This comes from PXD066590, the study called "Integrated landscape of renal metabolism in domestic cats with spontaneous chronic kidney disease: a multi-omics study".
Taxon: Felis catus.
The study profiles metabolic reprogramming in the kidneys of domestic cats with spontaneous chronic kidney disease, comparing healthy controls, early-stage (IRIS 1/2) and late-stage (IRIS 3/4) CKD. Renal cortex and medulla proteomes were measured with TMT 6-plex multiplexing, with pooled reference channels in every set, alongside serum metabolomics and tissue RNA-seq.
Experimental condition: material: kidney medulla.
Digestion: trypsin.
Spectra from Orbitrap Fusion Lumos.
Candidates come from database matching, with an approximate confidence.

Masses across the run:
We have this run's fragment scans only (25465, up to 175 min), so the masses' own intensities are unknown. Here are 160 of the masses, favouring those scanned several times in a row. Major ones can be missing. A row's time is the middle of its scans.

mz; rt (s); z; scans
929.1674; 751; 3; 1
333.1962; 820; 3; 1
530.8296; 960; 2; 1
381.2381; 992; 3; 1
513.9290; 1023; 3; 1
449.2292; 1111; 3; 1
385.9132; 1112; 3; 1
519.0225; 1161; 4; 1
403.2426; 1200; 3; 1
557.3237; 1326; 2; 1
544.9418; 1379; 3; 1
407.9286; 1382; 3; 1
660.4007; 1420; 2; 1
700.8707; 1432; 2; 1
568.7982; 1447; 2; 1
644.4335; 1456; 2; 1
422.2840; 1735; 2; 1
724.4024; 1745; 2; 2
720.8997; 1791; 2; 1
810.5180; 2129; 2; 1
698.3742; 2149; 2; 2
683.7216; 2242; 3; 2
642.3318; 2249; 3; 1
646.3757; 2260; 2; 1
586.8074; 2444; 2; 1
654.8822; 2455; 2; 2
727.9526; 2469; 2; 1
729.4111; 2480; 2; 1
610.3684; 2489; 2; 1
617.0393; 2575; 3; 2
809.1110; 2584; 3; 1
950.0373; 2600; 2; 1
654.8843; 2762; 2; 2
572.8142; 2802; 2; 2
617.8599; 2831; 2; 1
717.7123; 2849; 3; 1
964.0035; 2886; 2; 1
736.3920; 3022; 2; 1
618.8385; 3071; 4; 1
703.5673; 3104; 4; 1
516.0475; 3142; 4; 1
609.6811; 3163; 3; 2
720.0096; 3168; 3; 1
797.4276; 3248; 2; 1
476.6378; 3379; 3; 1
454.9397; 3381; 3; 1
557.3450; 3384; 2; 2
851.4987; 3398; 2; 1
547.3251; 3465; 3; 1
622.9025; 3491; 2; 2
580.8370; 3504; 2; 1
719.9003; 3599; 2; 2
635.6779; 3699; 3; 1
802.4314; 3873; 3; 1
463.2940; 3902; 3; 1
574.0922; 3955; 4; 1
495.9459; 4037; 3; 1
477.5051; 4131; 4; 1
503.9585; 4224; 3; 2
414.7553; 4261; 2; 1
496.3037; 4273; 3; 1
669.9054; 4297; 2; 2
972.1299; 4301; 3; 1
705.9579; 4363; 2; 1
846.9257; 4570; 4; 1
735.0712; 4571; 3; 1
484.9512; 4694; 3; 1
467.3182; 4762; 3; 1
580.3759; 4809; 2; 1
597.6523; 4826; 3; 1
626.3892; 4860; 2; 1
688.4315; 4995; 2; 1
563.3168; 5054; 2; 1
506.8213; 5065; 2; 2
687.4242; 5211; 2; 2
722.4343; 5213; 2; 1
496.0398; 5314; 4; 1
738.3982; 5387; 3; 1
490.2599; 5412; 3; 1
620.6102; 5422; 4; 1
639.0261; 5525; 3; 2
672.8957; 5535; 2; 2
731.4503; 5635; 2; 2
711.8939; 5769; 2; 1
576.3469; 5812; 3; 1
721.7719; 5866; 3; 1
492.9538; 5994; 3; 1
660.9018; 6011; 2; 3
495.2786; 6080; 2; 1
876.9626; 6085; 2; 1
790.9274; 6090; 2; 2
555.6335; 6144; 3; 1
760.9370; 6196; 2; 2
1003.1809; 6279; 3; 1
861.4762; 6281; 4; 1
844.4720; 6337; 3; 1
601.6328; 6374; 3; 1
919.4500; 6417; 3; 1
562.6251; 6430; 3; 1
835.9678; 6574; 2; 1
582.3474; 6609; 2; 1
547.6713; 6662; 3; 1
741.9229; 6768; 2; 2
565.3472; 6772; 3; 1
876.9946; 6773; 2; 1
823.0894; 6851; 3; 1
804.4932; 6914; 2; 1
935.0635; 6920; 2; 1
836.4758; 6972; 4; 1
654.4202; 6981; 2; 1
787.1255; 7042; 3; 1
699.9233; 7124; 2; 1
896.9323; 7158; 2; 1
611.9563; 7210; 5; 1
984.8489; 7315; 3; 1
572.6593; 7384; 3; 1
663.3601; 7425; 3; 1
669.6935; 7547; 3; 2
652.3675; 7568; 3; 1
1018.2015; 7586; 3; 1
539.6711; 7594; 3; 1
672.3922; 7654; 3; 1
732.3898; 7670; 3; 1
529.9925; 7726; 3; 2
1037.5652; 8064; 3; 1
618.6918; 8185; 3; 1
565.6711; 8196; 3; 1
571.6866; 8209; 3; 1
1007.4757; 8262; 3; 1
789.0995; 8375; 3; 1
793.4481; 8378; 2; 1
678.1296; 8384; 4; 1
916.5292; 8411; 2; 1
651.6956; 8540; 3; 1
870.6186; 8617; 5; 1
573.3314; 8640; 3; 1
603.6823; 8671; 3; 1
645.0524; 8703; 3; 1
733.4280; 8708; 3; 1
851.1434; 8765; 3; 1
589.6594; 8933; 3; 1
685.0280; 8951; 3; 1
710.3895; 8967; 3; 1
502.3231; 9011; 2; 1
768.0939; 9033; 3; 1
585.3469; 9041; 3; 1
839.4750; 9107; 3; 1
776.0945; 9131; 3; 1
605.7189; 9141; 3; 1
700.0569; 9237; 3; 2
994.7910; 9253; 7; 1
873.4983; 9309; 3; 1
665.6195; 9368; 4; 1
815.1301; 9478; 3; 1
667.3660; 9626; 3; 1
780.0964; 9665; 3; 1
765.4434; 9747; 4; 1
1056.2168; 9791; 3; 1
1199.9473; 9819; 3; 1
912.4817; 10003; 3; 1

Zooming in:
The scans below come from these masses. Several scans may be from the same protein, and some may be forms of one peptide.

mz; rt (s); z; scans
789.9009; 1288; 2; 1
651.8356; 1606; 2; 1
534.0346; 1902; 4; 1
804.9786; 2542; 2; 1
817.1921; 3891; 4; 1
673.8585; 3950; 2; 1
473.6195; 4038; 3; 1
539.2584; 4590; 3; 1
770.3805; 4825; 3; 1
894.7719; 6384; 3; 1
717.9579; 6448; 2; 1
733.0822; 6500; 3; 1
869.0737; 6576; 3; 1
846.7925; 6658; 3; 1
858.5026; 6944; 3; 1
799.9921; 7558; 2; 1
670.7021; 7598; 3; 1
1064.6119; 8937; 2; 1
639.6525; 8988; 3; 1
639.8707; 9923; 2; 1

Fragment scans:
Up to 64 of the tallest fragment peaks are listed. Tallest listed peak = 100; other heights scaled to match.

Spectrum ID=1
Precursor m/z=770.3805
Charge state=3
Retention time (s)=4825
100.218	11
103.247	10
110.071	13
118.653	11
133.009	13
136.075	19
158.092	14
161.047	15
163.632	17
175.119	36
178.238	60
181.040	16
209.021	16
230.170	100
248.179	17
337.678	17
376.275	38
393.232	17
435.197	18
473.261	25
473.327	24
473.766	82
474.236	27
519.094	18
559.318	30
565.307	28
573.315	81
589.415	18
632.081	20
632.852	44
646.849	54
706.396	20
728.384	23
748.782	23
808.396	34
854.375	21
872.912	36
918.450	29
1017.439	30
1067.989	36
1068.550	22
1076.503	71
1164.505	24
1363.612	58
ID: [TMT6plex]-EDK[TMT6plex]DAQFYC[Carbamidomethyl]ELNYR - firm
Annotated peaks:
- Y immonium, 136.075
- y1-NH3, 158.092
- y1, 175.119
- tag ion, 230.170
- y3-NH3, 435.197
- b4 2+, 473.766
- b2, 474.236
- y4, 565.307
- b6 2+, 573.315
- b7 2+, 646.849
- b8 2+, 728.384
- b9 2+, 808.396
- y6, 854.375
- b10 2+, 872.912
- y12 2+, 918.450
- y7, 1017.439
- y8, 1164.505
- y10, 1363.612

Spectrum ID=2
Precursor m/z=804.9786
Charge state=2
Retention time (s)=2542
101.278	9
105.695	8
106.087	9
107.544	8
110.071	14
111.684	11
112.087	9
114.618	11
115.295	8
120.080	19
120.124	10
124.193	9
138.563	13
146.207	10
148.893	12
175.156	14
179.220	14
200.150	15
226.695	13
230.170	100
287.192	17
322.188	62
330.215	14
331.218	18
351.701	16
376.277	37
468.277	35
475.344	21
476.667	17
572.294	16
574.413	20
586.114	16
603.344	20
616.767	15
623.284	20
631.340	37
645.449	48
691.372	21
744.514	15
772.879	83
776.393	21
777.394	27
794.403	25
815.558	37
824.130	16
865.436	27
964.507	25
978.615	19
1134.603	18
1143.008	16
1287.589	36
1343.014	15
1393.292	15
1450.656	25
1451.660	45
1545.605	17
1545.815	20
ID: [TMT6plex]-THYYAVAVVK[TMT6plex] - firm
Annotated peaks:
- H immonium, 110.071
- tag ion, 230.170
- b1, 331.218
- y1, 376.277
- b2, 468.277
- y2, 475.344
- y3, 574.413
- a3, 603.344
- b3, 631.340
- y4, 645.449
- y5, 744.514
- b4-H2O, 776.393
- b4, 794.403
- y6, 815.558
- b5, 865.436
- b6, 964.507
- y7, 978.615

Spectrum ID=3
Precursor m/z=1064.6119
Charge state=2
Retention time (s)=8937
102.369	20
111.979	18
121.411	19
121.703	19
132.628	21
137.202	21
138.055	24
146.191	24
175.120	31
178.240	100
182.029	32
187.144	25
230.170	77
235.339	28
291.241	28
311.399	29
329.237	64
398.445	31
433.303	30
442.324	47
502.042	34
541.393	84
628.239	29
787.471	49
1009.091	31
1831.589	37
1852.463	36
ID: [TMT6plex]-VLVIGLGNSGSDIAVELSR - good
Annotated peaks:
- y1, 175.120
- tag ion, 230.170
- b1, 329.237
- b2, 442.324
- b3, 541.393
- y7, 787.471

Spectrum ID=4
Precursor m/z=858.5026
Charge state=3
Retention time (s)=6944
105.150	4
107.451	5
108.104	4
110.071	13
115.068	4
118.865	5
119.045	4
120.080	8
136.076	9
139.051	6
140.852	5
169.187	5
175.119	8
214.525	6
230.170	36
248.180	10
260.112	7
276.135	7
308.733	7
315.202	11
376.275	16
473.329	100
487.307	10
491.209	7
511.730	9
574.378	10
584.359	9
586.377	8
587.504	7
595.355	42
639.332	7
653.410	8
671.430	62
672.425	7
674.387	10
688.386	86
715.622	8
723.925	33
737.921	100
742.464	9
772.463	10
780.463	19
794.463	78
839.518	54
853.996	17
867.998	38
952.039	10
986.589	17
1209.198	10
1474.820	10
ID: [TMT6plex]-GTVVMK[TMT6plex]DGEVIFPAPTPK[TMT6plex] - firm
Annotated peaks:
- F immonium, 120.080
- tag ion, 230.170
- y1, 376.275
- y2, 473.329
- b3, 487.307
- y3, 574.378
- b4, 586.377
- b7 2+, 595.355
- y4, 671.430
- b9 2+, 688.386
- b10 2+, 737.921
- y5, 742.464
- b11 2+, 794.463
- y6, 839.518
- b12 2+, 867.998
- b14 2+, 952.039
- y7, 986.589

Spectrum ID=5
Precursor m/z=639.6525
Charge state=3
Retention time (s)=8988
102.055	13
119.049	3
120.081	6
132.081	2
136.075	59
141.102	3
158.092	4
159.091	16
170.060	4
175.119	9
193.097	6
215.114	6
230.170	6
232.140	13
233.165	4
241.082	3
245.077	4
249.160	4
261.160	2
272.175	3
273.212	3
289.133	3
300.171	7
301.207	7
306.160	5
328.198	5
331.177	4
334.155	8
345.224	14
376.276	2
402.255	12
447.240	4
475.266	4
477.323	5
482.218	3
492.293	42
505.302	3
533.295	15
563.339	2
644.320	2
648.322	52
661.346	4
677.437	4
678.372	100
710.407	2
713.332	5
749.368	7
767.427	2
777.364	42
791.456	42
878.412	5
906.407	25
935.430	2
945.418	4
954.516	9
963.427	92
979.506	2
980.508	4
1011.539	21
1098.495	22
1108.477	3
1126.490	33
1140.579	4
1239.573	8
ID: [TMT6plex]-ATMDEEGYIWFLGR - firm
Annotated peaks:
- E immonium, 102.055
- F immonium, 120.081
- Y immonium, 136.075
- y1-NH3, 158.092
- W immonium, 159.091
- y1, 175.119
- y2-NH3, 215.114
- tag ion, 230.170
- y2, 232.140
- internal-FL-CO, 233.165
- internal-DE, 245.077
- internal-FL, 261.160
- internal-IW-CO, 272.175
- a1, 273.212
- internal-IW, 300.171
- b1, 301.207
- internal-WF-CO, 306.160
- y3-NH3, 328.198
- y5-NH3 2+, 331.177
- internal-WF, 334.155
- y3, 345.224
- b2, 402.255
- internal-IWF, 447.240
- y4-NH3, 475.266
- y4, 492.293
- a3, 505.302
- b3, 533.295
- b4, 648.322
- y5-NH3, 661.346
- y5, 678.372
- a5, 749.368
- b5, 777.364
- y6, 791.456
- a6, 878.412
- b6, 906.407
- a7, 935.430
- b7-H2O, 945.418
- y7, 954.516
- b7, 963.427
- y8, 1011.539
- a8, 1098.495
- b8-H2O, 1108.477
- b8, 1126.490
- y9, 1140.579
- b9, 1239.573
Likely also present: [TMT6plex]-SVFFGPDFITVTK[TMT6plex] (3+, m/z 639.37): y1 376.276, y2 477.323, b3 563.339, y4 677.437, b4 710.407, b5 767.427, b7 979.506

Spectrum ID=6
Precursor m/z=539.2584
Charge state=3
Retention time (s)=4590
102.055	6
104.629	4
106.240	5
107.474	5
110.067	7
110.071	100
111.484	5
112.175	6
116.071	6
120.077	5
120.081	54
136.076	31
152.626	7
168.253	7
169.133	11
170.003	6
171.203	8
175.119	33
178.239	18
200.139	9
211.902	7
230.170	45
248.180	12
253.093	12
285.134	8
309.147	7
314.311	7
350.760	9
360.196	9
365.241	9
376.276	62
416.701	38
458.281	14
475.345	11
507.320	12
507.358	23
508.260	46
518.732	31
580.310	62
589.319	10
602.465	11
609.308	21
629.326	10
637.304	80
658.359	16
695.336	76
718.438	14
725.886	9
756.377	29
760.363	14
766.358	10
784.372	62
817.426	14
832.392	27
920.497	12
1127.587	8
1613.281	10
ID: [TMT6plex]-YDEFHDYLER - firm
Annotated peaks:
- E immonium, 102.055
- H immonium, 110.071
- F immonium, 120.081
- Y immonium, 136.076
- y1, 175.119
- tag ion, 230.170
- internal-HD, 253.093
- internal-FH, 285.134
- a1, 365.241
- y6 2+, 416.701
- b2, 508.260
- b6 2+, 518.732
- y4, 580.310
- a3, 609.308
- b3, 637.304
- y5, 695.336
- a4, 756.377
- b4-H2O, 766.358
- b4, 784.372
- y6, 832.392

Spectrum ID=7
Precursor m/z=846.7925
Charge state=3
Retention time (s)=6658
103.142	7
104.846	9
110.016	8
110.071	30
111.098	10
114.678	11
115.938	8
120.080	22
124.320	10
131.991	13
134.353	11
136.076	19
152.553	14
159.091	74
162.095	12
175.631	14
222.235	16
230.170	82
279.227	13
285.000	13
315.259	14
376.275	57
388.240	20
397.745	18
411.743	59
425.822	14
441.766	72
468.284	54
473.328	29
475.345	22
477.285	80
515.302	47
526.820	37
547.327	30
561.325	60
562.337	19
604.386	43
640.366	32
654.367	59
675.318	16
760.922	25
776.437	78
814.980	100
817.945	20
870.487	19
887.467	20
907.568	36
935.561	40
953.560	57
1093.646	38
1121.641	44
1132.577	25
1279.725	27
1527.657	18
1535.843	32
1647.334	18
ID: [TMT6plex]-RGPNPALWWVNNQGDEVK[TMT6plex] - firm
Annotated peaks:
- W immonium, 159.091
- tag ion, 230.170
- y1, 376.275
- b6 2+, 411.743
- b7 2+, 468.284
- y2, 475.345
- b8 2+, 561.325
- y3, 604.386
- b9 2+, 654.367
- b11 2+, 760.922
- y5, 776.437
- b12 2+, 817.945
- y6-NH3, 887.467
- a7, 907.568
- b7, 935.561
- a8, 1093.646
- b8, 1121.641
- y8, 1132.577

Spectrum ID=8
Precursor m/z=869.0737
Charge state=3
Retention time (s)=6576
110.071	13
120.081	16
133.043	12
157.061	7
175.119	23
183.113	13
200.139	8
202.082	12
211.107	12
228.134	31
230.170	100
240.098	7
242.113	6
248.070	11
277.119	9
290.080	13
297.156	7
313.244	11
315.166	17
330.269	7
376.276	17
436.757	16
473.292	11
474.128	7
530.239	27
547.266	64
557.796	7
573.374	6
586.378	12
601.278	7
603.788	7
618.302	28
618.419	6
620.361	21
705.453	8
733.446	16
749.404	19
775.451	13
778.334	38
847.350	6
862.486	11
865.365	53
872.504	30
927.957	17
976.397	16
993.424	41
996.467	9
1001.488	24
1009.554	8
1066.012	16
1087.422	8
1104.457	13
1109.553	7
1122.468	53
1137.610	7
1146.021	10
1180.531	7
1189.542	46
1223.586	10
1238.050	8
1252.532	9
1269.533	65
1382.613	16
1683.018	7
ID: INSC[Carbamidomethyl]EFDK[TMT6plex]IFEQSC[Carbamidomethyl]APGSMR - firm
Annotated peaks:
- F immonium, 120.081
- C(cam) immonium, 133.043
- y1, 175.119
- a2, 200.139
- internal-NS, 202.082
- b2-NH3, 211.107
- b2, 228.134
- tag ion, 230.170
- internal-PGS, 242.113
- internal-SC[Carbamidomethyl], 248.070
- internal-EF, 277.119
- internal-C[Carbamidomethyl]E, 290.080
- b3-H2O, 297.156
- b3, 315.166
- internal-DK[TMT6plex], 473.292
- y5-NH3, 530.239
- y5, 547.266
- internal-DK[TMT6plex]I, 586.378
- y6-NH3, 601.278
- b8-NH3 2+, 603.788
- y6, 618.302
- internal-K[TMT6plex]IF, 618.419
- internal-FDK[TMT6plex], 620.361
- internal-FDK[TMT6plex]I, 733.446
- internal-EFDK[TMT6plex], 749.404
- y7, 778.334
- y8-H2O, 847.350
- y8, 865.365
- y14 2+, 927.957
- y9-NH3, 976.397
- y9, 993.424
- y15 2+, 1001.488
- y16 2+, 1066.012
- y10-H2O, 1104.457
- y10, 1122.468
- y17 2+, 1146.021
- y18-H2O 2+, 1180.531
- y18 2+, 1189.542
- b8, 1223.586
- y19-NH3 2+, 1238.050
- y11, 1269.533
- y12, 1382.613

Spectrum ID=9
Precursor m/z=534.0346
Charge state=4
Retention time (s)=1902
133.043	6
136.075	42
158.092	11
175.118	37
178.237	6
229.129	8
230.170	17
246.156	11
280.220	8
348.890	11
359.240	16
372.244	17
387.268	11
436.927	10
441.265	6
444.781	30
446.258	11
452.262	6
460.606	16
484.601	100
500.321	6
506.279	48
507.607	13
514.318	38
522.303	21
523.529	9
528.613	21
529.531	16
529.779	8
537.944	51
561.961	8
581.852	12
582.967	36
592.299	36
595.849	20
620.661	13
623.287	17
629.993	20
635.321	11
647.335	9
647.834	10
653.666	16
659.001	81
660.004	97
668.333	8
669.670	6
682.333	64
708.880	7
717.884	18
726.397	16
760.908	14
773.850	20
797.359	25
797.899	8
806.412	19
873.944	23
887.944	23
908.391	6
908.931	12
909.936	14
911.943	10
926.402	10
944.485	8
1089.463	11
ID: [TMT6plex]-K[TMT6plex]SVDRYEDC[Carbamidomethyl]YLAR - firm
Annotated peaks:
- C(cam) immonium, 133.043
- Y immonium, 136.075
- y1-NH3, 158.092
- y1, 175.118
- y2-NH3, 229.129
- tag ion, 230.170
- y2, 246.156
- b5 3+, 348.890
- y3, 359.240
- b3 2+, 387.268
- b4 2+, 444.781
- b7 3+, 446.258
- b8 3+, 484.601
- b5-NH3 2+, 514.318
- y4, 522.303
- prec-H2O 4+, 529.531
- prec-NH3 4+, 529.779
- b9 3+, 537.944
- b10 3+, 592.299
- b6-NH3 2+, 595.849
- y9 2+, 623.287
- b11 3+, 629.993
- b12 3+, 653.666
- y5, 682.333
- b8-NH3 2+, 717.884
- b8 2+, 726.397
- y12 2+, 773.850
- y6, 797.359
- b9-NH3 2+, 797.899
- b9 2+, 806.412
- b10 2+, 887.944
- y7-H2O, 908.391
- y7, 926.402
- b11 2+, 944.485
- y8, 1089.463

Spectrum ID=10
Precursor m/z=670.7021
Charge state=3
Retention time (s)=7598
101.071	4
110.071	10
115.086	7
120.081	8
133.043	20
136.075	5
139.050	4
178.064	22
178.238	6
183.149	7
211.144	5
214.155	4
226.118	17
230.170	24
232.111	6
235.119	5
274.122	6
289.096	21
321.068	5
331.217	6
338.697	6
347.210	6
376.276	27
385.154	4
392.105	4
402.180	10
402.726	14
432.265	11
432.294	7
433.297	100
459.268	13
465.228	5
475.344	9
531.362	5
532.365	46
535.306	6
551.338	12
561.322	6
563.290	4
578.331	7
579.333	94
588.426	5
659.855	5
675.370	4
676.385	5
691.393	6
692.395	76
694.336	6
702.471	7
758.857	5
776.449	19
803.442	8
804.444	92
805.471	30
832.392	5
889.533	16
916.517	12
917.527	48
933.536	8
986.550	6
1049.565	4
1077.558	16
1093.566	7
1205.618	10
ID: [TMT6plex]-TTFPQLC[Carbamidomethyl]QLC[Carbamidomethyl]VGK[TMT6plex] - firm
Annotated peaks:
- Q immonium, 101.071
- F immonium, 120.081
- C(cam) immonium, 133.043
- internal-PQ, 226.118
- tag ion, 230.170
- internal-LC[Carbamidomethyl], 274.122
- internal-C[Carbamidomethyl]Q, 289.096
- b1, 331.217
- y1, 376.276
- internal-QLC[Carbamidomethyl], 402.180
- b2, 432.265
- y2, 433.297
- y3, 532.365
- a3, 551.338
- b3-H2O, 561.322
- b3, 579.333
- y4-NH3, 675.370
- b4, 676.385
- y4, 692.395
- a5, 776.449
- b5, 804.444
- a6, 889.533
- y6-NH3, 916.517
- b6, 917.527
- y6, 933.536
- a7, 1049.565
- b7, 1077.558
- y7, 1093.566
- b8, 1205.618

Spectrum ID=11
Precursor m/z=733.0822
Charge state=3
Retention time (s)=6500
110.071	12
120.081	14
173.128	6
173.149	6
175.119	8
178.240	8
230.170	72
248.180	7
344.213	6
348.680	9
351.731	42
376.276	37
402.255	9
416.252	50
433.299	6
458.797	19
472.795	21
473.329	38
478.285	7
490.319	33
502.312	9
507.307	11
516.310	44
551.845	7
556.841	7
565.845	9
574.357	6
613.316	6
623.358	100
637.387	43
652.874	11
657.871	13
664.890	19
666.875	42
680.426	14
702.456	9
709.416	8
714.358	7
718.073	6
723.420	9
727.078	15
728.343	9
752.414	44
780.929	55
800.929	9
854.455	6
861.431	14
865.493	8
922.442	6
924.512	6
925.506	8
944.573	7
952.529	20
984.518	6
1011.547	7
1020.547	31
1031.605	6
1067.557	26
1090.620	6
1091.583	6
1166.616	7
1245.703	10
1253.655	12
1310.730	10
ID: [TMT6plex]-K[TMT6plex]DEISVDSLDFNK[TMT6plex] - firm
Annotated peaks:
- F immonium, 120.081
- tag ion, 230.170
- b2 2+, 351.731
- y1, 376.276
- b3 2+, 416.252
- b4 2+, 472.795
- y2, 490.319
- b5-H2O 2+, 507.307
- b5 2+, 516.310
- b6-H2O 2+, 556.841
- b6 2+, 565.845
- b7 2+, 623.358
- y3, 637.387
- b8-H2O 2+, 657.871
- b8 2+, 666.875
- b2, 702.456
- b9 2+, 723.420
- prec-H2O 3+, 727.078
- y4, 752.414
- b10 2+, 780.929
- y5, 865.493
- b4, 944.573
- y6, 952.529
- b5, 1031.605
- y7, 1067.557
- y8, 1166.616
- b7, 1245.703
- y9, 1253.655

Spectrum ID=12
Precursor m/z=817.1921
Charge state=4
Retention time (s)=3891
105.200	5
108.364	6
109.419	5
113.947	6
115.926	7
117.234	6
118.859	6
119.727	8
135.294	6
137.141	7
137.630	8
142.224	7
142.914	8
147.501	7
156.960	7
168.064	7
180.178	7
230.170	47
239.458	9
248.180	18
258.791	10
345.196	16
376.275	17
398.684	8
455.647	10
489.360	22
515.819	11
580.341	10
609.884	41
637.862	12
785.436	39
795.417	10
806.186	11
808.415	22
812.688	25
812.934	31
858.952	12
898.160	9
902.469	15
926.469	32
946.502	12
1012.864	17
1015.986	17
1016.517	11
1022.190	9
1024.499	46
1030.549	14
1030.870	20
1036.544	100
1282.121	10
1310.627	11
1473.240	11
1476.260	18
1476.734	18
ID: [TMT6plex]-DQTVK[TMT6plex]ENTGGNNSEDWAK[TMT6plex]DLK[TMT6plex] - firm
Annotated peaks:
- tag ion, 230.170
- b1, 345.196
- y1, 376.275
- y2, 489.360
- b5 2+, 515.819
- b6 2+, 580.341
- y6 2+, 609.884
- prec-H2O 4+, 812.688
- prec-NH3 4+, 812.934
- b12 2+, 858.952
- y18 3+, 898.160
- b13 2+, 902.469
- b19 3+, 926.469
- y13 2+, 946.502
- b15-NH3 2+, 1015.986
- b15 2+, 1024.499

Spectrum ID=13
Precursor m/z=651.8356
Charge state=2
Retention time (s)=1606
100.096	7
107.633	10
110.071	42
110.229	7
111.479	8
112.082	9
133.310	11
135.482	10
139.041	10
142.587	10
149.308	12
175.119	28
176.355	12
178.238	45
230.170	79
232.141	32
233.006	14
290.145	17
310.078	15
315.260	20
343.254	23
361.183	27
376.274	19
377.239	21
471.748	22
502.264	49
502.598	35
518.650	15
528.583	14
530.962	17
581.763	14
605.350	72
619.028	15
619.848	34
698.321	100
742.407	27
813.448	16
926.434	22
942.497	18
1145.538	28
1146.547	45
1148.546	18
ID: [TMT6plex]-FLDHAEEGR - firm
Annotated peaks:
- H immonium, 110.071
- y1, 175.119
- tag ion, 230.170
- y2, 232.141
- y3, 361.183
- b1, 377.239
- b6 2+, 471.748
- b3, 605.350
- y6, 698.321
- b4, 742.407
- b5, 813.448
- y8, 926.434
- b6, 942.497

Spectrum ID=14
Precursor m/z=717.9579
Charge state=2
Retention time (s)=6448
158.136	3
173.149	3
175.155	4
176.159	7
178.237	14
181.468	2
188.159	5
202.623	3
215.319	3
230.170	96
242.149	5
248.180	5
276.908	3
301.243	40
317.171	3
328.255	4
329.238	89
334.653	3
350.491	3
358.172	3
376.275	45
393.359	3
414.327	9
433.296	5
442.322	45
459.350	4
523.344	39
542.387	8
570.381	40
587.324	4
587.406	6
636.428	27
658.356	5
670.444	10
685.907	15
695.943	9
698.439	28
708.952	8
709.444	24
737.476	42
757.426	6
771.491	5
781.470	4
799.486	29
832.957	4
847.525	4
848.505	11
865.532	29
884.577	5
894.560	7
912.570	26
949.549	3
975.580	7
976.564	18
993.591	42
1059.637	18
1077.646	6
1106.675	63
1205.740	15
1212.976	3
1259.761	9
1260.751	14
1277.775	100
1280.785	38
ID: [TMT6plex]-VIQQTLFK[TMT6plex] - firm
Annotated peaks:
- tag ion, 230.170
- internal-IQ, 242.149
- a1, 301.243
- b1, 329.238
- internal-QQT, 358.172
- y1, 376.275
- a2, 414.327
- b2, 442.322
- y2, 523.344
- a3, 542.387
- b3, 570.381
- y3, 636.428
- a4, 670.444
- b4, 698.439
- prec-H2O 2+, 708.952
- prec-NH3 2+, 709.444
- y4, 737.476
- a5, 771.491
- b5-H2O, 781.470
- b5, 799.486
- y5-H2O, 847.525
- y5-NH3, 848.505
- y5, 865.532
- a6, 884.577
- b6-H2O, 894.560
- b6, 912.570
- y6-H2O, 975.580
- y6-NH3, 976.564
- y6, 993.591
- b7, 1059.637
- y7, 1106.675

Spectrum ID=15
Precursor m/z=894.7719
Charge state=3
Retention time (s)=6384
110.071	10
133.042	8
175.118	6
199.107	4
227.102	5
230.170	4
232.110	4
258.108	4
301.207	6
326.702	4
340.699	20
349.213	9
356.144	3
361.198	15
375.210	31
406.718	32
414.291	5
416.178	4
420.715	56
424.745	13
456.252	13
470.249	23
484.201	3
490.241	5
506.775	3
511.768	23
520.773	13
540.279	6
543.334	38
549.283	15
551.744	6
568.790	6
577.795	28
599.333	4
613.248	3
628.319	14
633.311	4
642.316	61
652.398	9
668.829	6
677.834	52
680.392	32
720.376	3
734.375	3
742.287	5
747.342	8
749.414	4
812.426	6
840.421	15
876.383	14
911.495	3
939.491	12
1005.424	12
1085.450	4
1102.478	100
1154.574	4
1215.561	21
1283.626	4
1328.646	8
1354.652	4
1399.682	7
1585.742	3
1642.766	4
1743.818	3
ID: [TMT6plex]-ALEHC[Carbamidomethyl]VTGGEALLPEEQEEWR - firm
Annotated peaks:
- H immonium, 110.071
- C(cam) immonium, 133.042
- y1, 175.118
- internal-PE-CO, 199.107
- internal-PE, 227.102
- tag ion, 230.170
- internal-EQ, 258.108
- b1, 301.207
- b4 2+, 340.699
- internal-PEE, 356.144
- y2, 361.198
- b2, 414.291
- b5 2+, 420.715
- b6 2+, 470.249
- internal-PEEQ, 484.201
- y3, 490.241
- b7-H2O 2+, 511.768
- b7 2+, 520.773
- b8-H2O 2+, 540.279
- b3, 543.334
- b8 2+, 549.283
- y8 2+, 551.744
- b9-H2O 2+, 568.790
- b9 2+, 577.795
- internal-PEEQE, 613.248
- b10-H2O 2+, 633.311
- b10 2+, 642.316
- a4, 652.398
- b11-H2O 2+, 668.829
- b11 2+, 677.834
- b4, 680.392
- b12 2+, 734.375
- internal-PEEQEE, 742.287
- y5, 747.342
- a5, 812.426
- b5, 840.421
- y6, 876.383
- a6, 911.495
- b6, 939.491
- y7, 1005.424
- y8-NH3, 1085.450
- y8, 1102.478
- b9, 1154.574
- y9, 1215.561
- b10, 1283.626
- y10, 1328.646
- b11, 1354.652
- y11, 1399.682
- y13, 1585.742
- y14, 1642.766
- y15, 1743.818

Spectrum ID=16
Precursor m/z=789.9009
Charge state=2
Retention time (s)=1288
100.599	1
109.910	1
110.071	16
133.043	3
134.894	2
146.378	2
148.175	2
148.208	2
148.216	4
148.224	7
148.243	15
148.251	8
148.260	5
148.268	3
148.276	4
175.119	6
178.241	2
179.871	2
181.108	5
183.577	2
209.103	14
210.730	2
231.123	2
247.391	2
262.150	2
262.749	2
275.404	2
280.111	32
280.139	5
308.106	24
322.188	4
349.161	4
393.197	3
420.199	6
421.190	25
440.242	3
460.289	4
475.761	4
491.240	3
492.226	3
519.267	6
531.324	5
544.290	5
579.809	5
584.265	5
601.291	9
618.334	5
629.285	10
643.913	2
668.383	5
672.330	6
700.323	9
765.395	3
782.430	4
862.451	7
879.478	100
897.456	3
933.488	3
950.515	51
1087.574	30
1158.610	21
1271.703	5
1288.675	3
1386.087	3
ID: C[Carbamidomethyl]FLAHAPNHAVVSR - firm
Annotated peaks:
- H immonium, 110.071
- a1, 133.043
- y1, 175.119
- internal-AH-CO, 181.108
- internal-AH, 209.103
- y2, 262.150
- a2, 280.111
- internal-AHA, 280.139
- b2, 308.106
- internal-LAH, 322.188
- internal-PNH, 349.161
- a3, 393.197
- internal-HAPN, 420.199
- b3, 421.190
- y8 2+, 440.242
- y4, 460.289
- y9 2+, 475.761
- b4, 492.226
- internal-PNHAV, 519.267
- y5, 531.324
- y10 2+, 544.290
- y11 2+, 579.809
- a5, 601.291
- internal-PNHAVV, 618.334
- b5, 629.285
- y6, 668.383
- a6, 672.330
- b6, 700.323
- y7-NH3, 765.395
- y7, 782.430
- y8-NH3, 862.451
- y8, 879.478
- y9-NH3, 933.488
- y9, 950.515
- y10, 1087.574
- y11, 1158.610
- y12, 1271.703

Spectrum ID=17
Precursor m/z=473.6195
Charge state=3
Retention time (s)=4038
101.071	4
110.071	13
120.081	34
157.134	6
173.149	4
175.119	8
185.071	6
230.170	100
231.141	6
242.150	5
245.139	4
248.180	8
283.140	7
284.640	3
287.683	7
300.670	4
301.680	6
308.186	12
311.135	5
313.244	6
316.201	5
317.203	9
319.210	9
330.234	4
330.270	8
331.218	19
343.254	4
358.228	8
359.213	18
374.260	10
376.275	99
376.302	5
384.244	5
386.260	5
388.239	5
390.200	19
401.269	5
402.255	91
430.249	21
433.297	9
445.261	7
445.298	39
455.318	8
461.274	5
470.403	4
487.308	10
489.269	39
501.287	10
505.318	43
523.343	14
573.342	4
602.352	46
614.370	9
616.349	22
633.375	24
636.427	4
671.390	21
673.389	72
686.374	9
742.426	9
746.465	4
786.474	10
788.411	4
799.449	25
ID: [TMT6plex]-C[Carbamidomethyl]VIALQEK[TMT6plex] - firm
Annotated peaks:
- Q immonium, 101.071
- tag ion, 230.170
- y3-H2O 2+, 308.186
- y1, 376.275
- b1, 390.200
- a2, 461.274
- y2-H2O, 487.308
- b2, 489.269
- y2, 505.318
- b3, 602.352
- y3-NH3, 616.349
- y3, 633.375
- b4, 673.389
- y4, 746.465
- b5, 786.474

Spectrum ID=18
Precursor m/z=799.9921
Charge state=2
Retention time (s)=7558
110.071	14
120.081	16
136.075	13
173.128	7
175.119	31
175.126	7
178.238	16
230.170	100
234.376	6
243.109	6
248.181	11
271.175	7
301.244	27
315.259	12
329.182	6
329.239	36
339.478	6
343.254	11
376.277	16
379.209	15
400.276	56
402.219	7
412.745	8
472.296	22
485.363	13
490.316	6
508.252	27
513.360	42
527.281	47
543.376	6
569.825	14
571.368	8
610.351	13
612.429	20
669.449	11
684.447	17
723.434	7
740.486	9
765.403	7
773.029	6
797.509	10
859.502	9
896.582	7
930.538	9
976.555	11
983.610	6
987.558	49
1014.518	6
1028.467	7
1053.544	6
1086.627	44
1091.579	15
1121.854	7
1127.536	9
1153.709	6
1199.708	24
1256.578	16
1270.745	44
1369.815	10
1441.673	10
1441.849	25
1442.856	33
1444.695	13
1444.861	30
ID: [TMT6plex]-VAIVGAGVSGLASIR - firm
Annotated peaks:
- y1, 175.119
- tag ion, 230.170
- y2-NH3, 271.175
- a1, 301.244
- internal-SGLA, 329.182
- b1, 329.239
- b2, 400.276
- a3, 485.363
- b3, 513.360
- b4, 612.429
- b5, 669.449
- b6, 740.486
- b7, 797.509
- y9, 859.502
- b8, 896.582
- y10, 930.538
- b9, 983.610
- y11, 987.558
- y12, 1086.627
- b11, 1153.709
- y13, 1199.708
- y14, 1270.745

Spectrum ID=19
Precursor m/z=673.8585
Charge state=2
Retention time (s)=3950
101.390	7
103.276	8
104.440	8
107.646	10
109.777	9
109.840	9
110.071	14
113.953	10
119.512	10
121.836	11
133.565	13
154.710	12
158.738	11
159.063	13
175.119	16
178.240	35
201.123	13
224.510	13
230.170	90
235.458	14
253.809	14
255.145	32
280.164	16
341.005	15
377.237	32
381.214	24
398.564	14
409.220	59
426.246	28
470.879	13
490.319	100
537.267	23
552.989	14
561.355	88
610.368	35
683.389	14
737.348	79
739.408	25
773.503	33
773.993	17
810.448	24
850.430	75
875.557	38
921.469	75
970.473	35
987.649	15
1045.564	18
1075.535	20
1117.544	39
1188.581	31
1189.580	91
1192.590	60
ID: [TMT6plex]-FC[Carbamidomethyl]AELAPGPR - firm
Annotated peaks:
- y1, 175.119
- tag ion, 230.170
- y2-NH3, 255.145
- b1, 377.237
- y4-NH3, 409.220
- y4, 426.246
- b2, 537.267
- y6, 610.368
- b4, 737.348
- y7, 739.408
- y8, 810.448
- b5, 850.430
- b6, 921.469
- y9, 970.473
- b8, 1075.535

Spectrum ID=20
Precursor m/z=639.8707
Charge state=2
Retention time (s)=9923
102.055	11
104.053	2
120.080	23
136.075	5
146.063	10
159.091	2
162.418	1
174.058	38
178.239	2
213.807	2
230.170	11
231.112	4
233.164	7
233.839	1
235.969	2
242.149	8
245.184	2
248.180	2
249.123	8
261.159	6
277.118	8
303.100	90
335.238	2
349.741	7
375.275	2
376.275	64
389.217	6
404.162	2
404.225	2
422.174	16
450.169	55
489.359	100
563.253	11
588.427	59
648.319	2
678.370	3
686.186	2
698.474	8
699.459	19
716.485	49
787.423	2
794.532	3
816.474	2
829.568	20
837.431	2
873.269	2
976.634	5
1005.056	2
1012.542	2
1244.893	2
ID: [Acetyl]-MEFLQVLK[TMT6plex] - firm
Annotated peaks:
- E immonium, 102.055
- M immonium, 104.053
- F immonium, 120.080
- a1, 146.063
- b1, 174.058
- tag ion, 230.170
- internal-FL-CO, 233.164
- internal-LQ, 242.149
- internal-EF-CO, 249.123
- internal-FL, 261.159
- internal-EF, 277.118
- b2, 303.100
- y1, 376.275
- internal-FLQ, 389.217
- a3, 422.174
- b3, 450.169
- y2, 489.359
- b4, 563.253
- y3, 588.427
- y4-H2O, 698.474
- y4-NH3, 699.459
- y4, 716.485
- y5, 829.568
- y6, 976.634

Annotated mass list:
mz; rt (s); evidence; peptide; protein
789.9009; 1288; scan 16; C[Carbamidomethyl]FLAHAPNHAVVSR; Serotransferrin (A0ABI7XZV6)
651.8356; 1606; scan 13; [TMT6plex]-FLDHAEEGR; Flavin-containing monooxygenase (A0ABI7WA93)
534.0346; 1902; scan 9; [TMT6plex]-K[TMT6plex]SVDRYEDC[Carbamidomethyl]YLAR; Serotransferrin (A0ABI7XZV6)
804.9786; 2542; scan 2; [TMT6plex]-THYYAVAVVK[TMT6plex]; Serotransferrin (A0ABI7XZV6)
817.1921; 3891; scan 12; [TMT6plex]-DQTVK[TMT6plex]ENTGGNNSEDWAK[TMT6plex]DLK[TMT6plex]; Serotransferrin (A0ABI7XZV6)
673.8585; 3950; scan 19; [TMT6plex]-FC[Carbamidomethyl]AELAPGPR; UAP1L1
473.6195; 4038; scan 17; [TMT6plex]-C[Carbamidomethyl]VIALQEK[TMT6plex]; CTNNA1
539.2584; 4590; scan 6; [TMT6plex]-YDEFHDYLER; USP47
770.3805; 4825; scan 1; [TMT6plex]-EDK[TMT6plex]DAQFYC[Carbamidomethyl]ELNYR; MCAM
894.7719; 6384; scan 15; [TMT6plex]-ALEHC[Carbamidomethyl]VTGGEALLPEEQEEWR; ACSM1
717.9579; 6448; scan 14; [TMT6plex]-VIQQTLFK[TMT6plex]; ACSM1
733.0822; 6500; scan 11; [TMT6plex]-K[TMT6plex]DEISVDSLDFNK[TMT6plex]; PPP2R2D
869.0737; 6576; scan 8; INSC[Carbamidomethyl]EFDK[TMT6plex]IFEQSC[Carbamidomethyl]APGSMR; Serotransferrin (A0ABI7XZV6)
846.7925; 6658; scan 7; [TMT6plex]-RGPNPALWWVNNQGDEVK[TMT6plex]; ACSM1
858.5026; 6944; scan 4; [TMT6plex]-GTVVMK[TMT6plex]DGEVIFPAPTPK[TMT6plex]; NNT
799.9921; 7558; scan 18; [TMT6plex]-VAIVGAGVSGLASIR; Flavin-containing monooxygenase (A0ABI7WA93)
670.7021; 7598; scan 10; [TMT6plex]-TTFPQLC[Carbamidomethyl]QLC[Carbamidomethyl]VGK[TMT6plex]; Serotransferrin (A0ABI7XZV6)
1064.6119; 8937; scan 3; [TMT6plex]-VLVIGLGNSGSDIAVELSR; Flavin-containing monooxygenase (A0ABI7WA93)
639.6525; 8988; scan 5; [TMT6plex]-ATMDEEGYIWFLGR; ACSM1
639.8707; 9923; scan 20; [Acetyl]-MEFLQVLK[TMT6plex]; NDUFA12

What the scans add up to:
- Scans 2, 8, 9, 10, 12 and 16: 6 peptides of Serotransferrin (TF, A0ABI7XZV6). These scans cover residues 112-121, 184-196, 257-269, 497-516, 564-584 and 606-619 of its 708 residues.
- Scans 3, 13 and 18: 3 peptides of Flavin-containing monooxygenase (LOC101086441, A0ABI7WA93). These scans cover residues 5-19, 43-51 and 187-205 of its 532 residues.
- Scans 5, 7, 14 and 15: 4 peptides of medium-chain acyl-CoA ligase (ACSM1, A0ABI7Z394). These scans cover residues 68-85, 301-308, 336-356 and 454-467 of its 577 residues.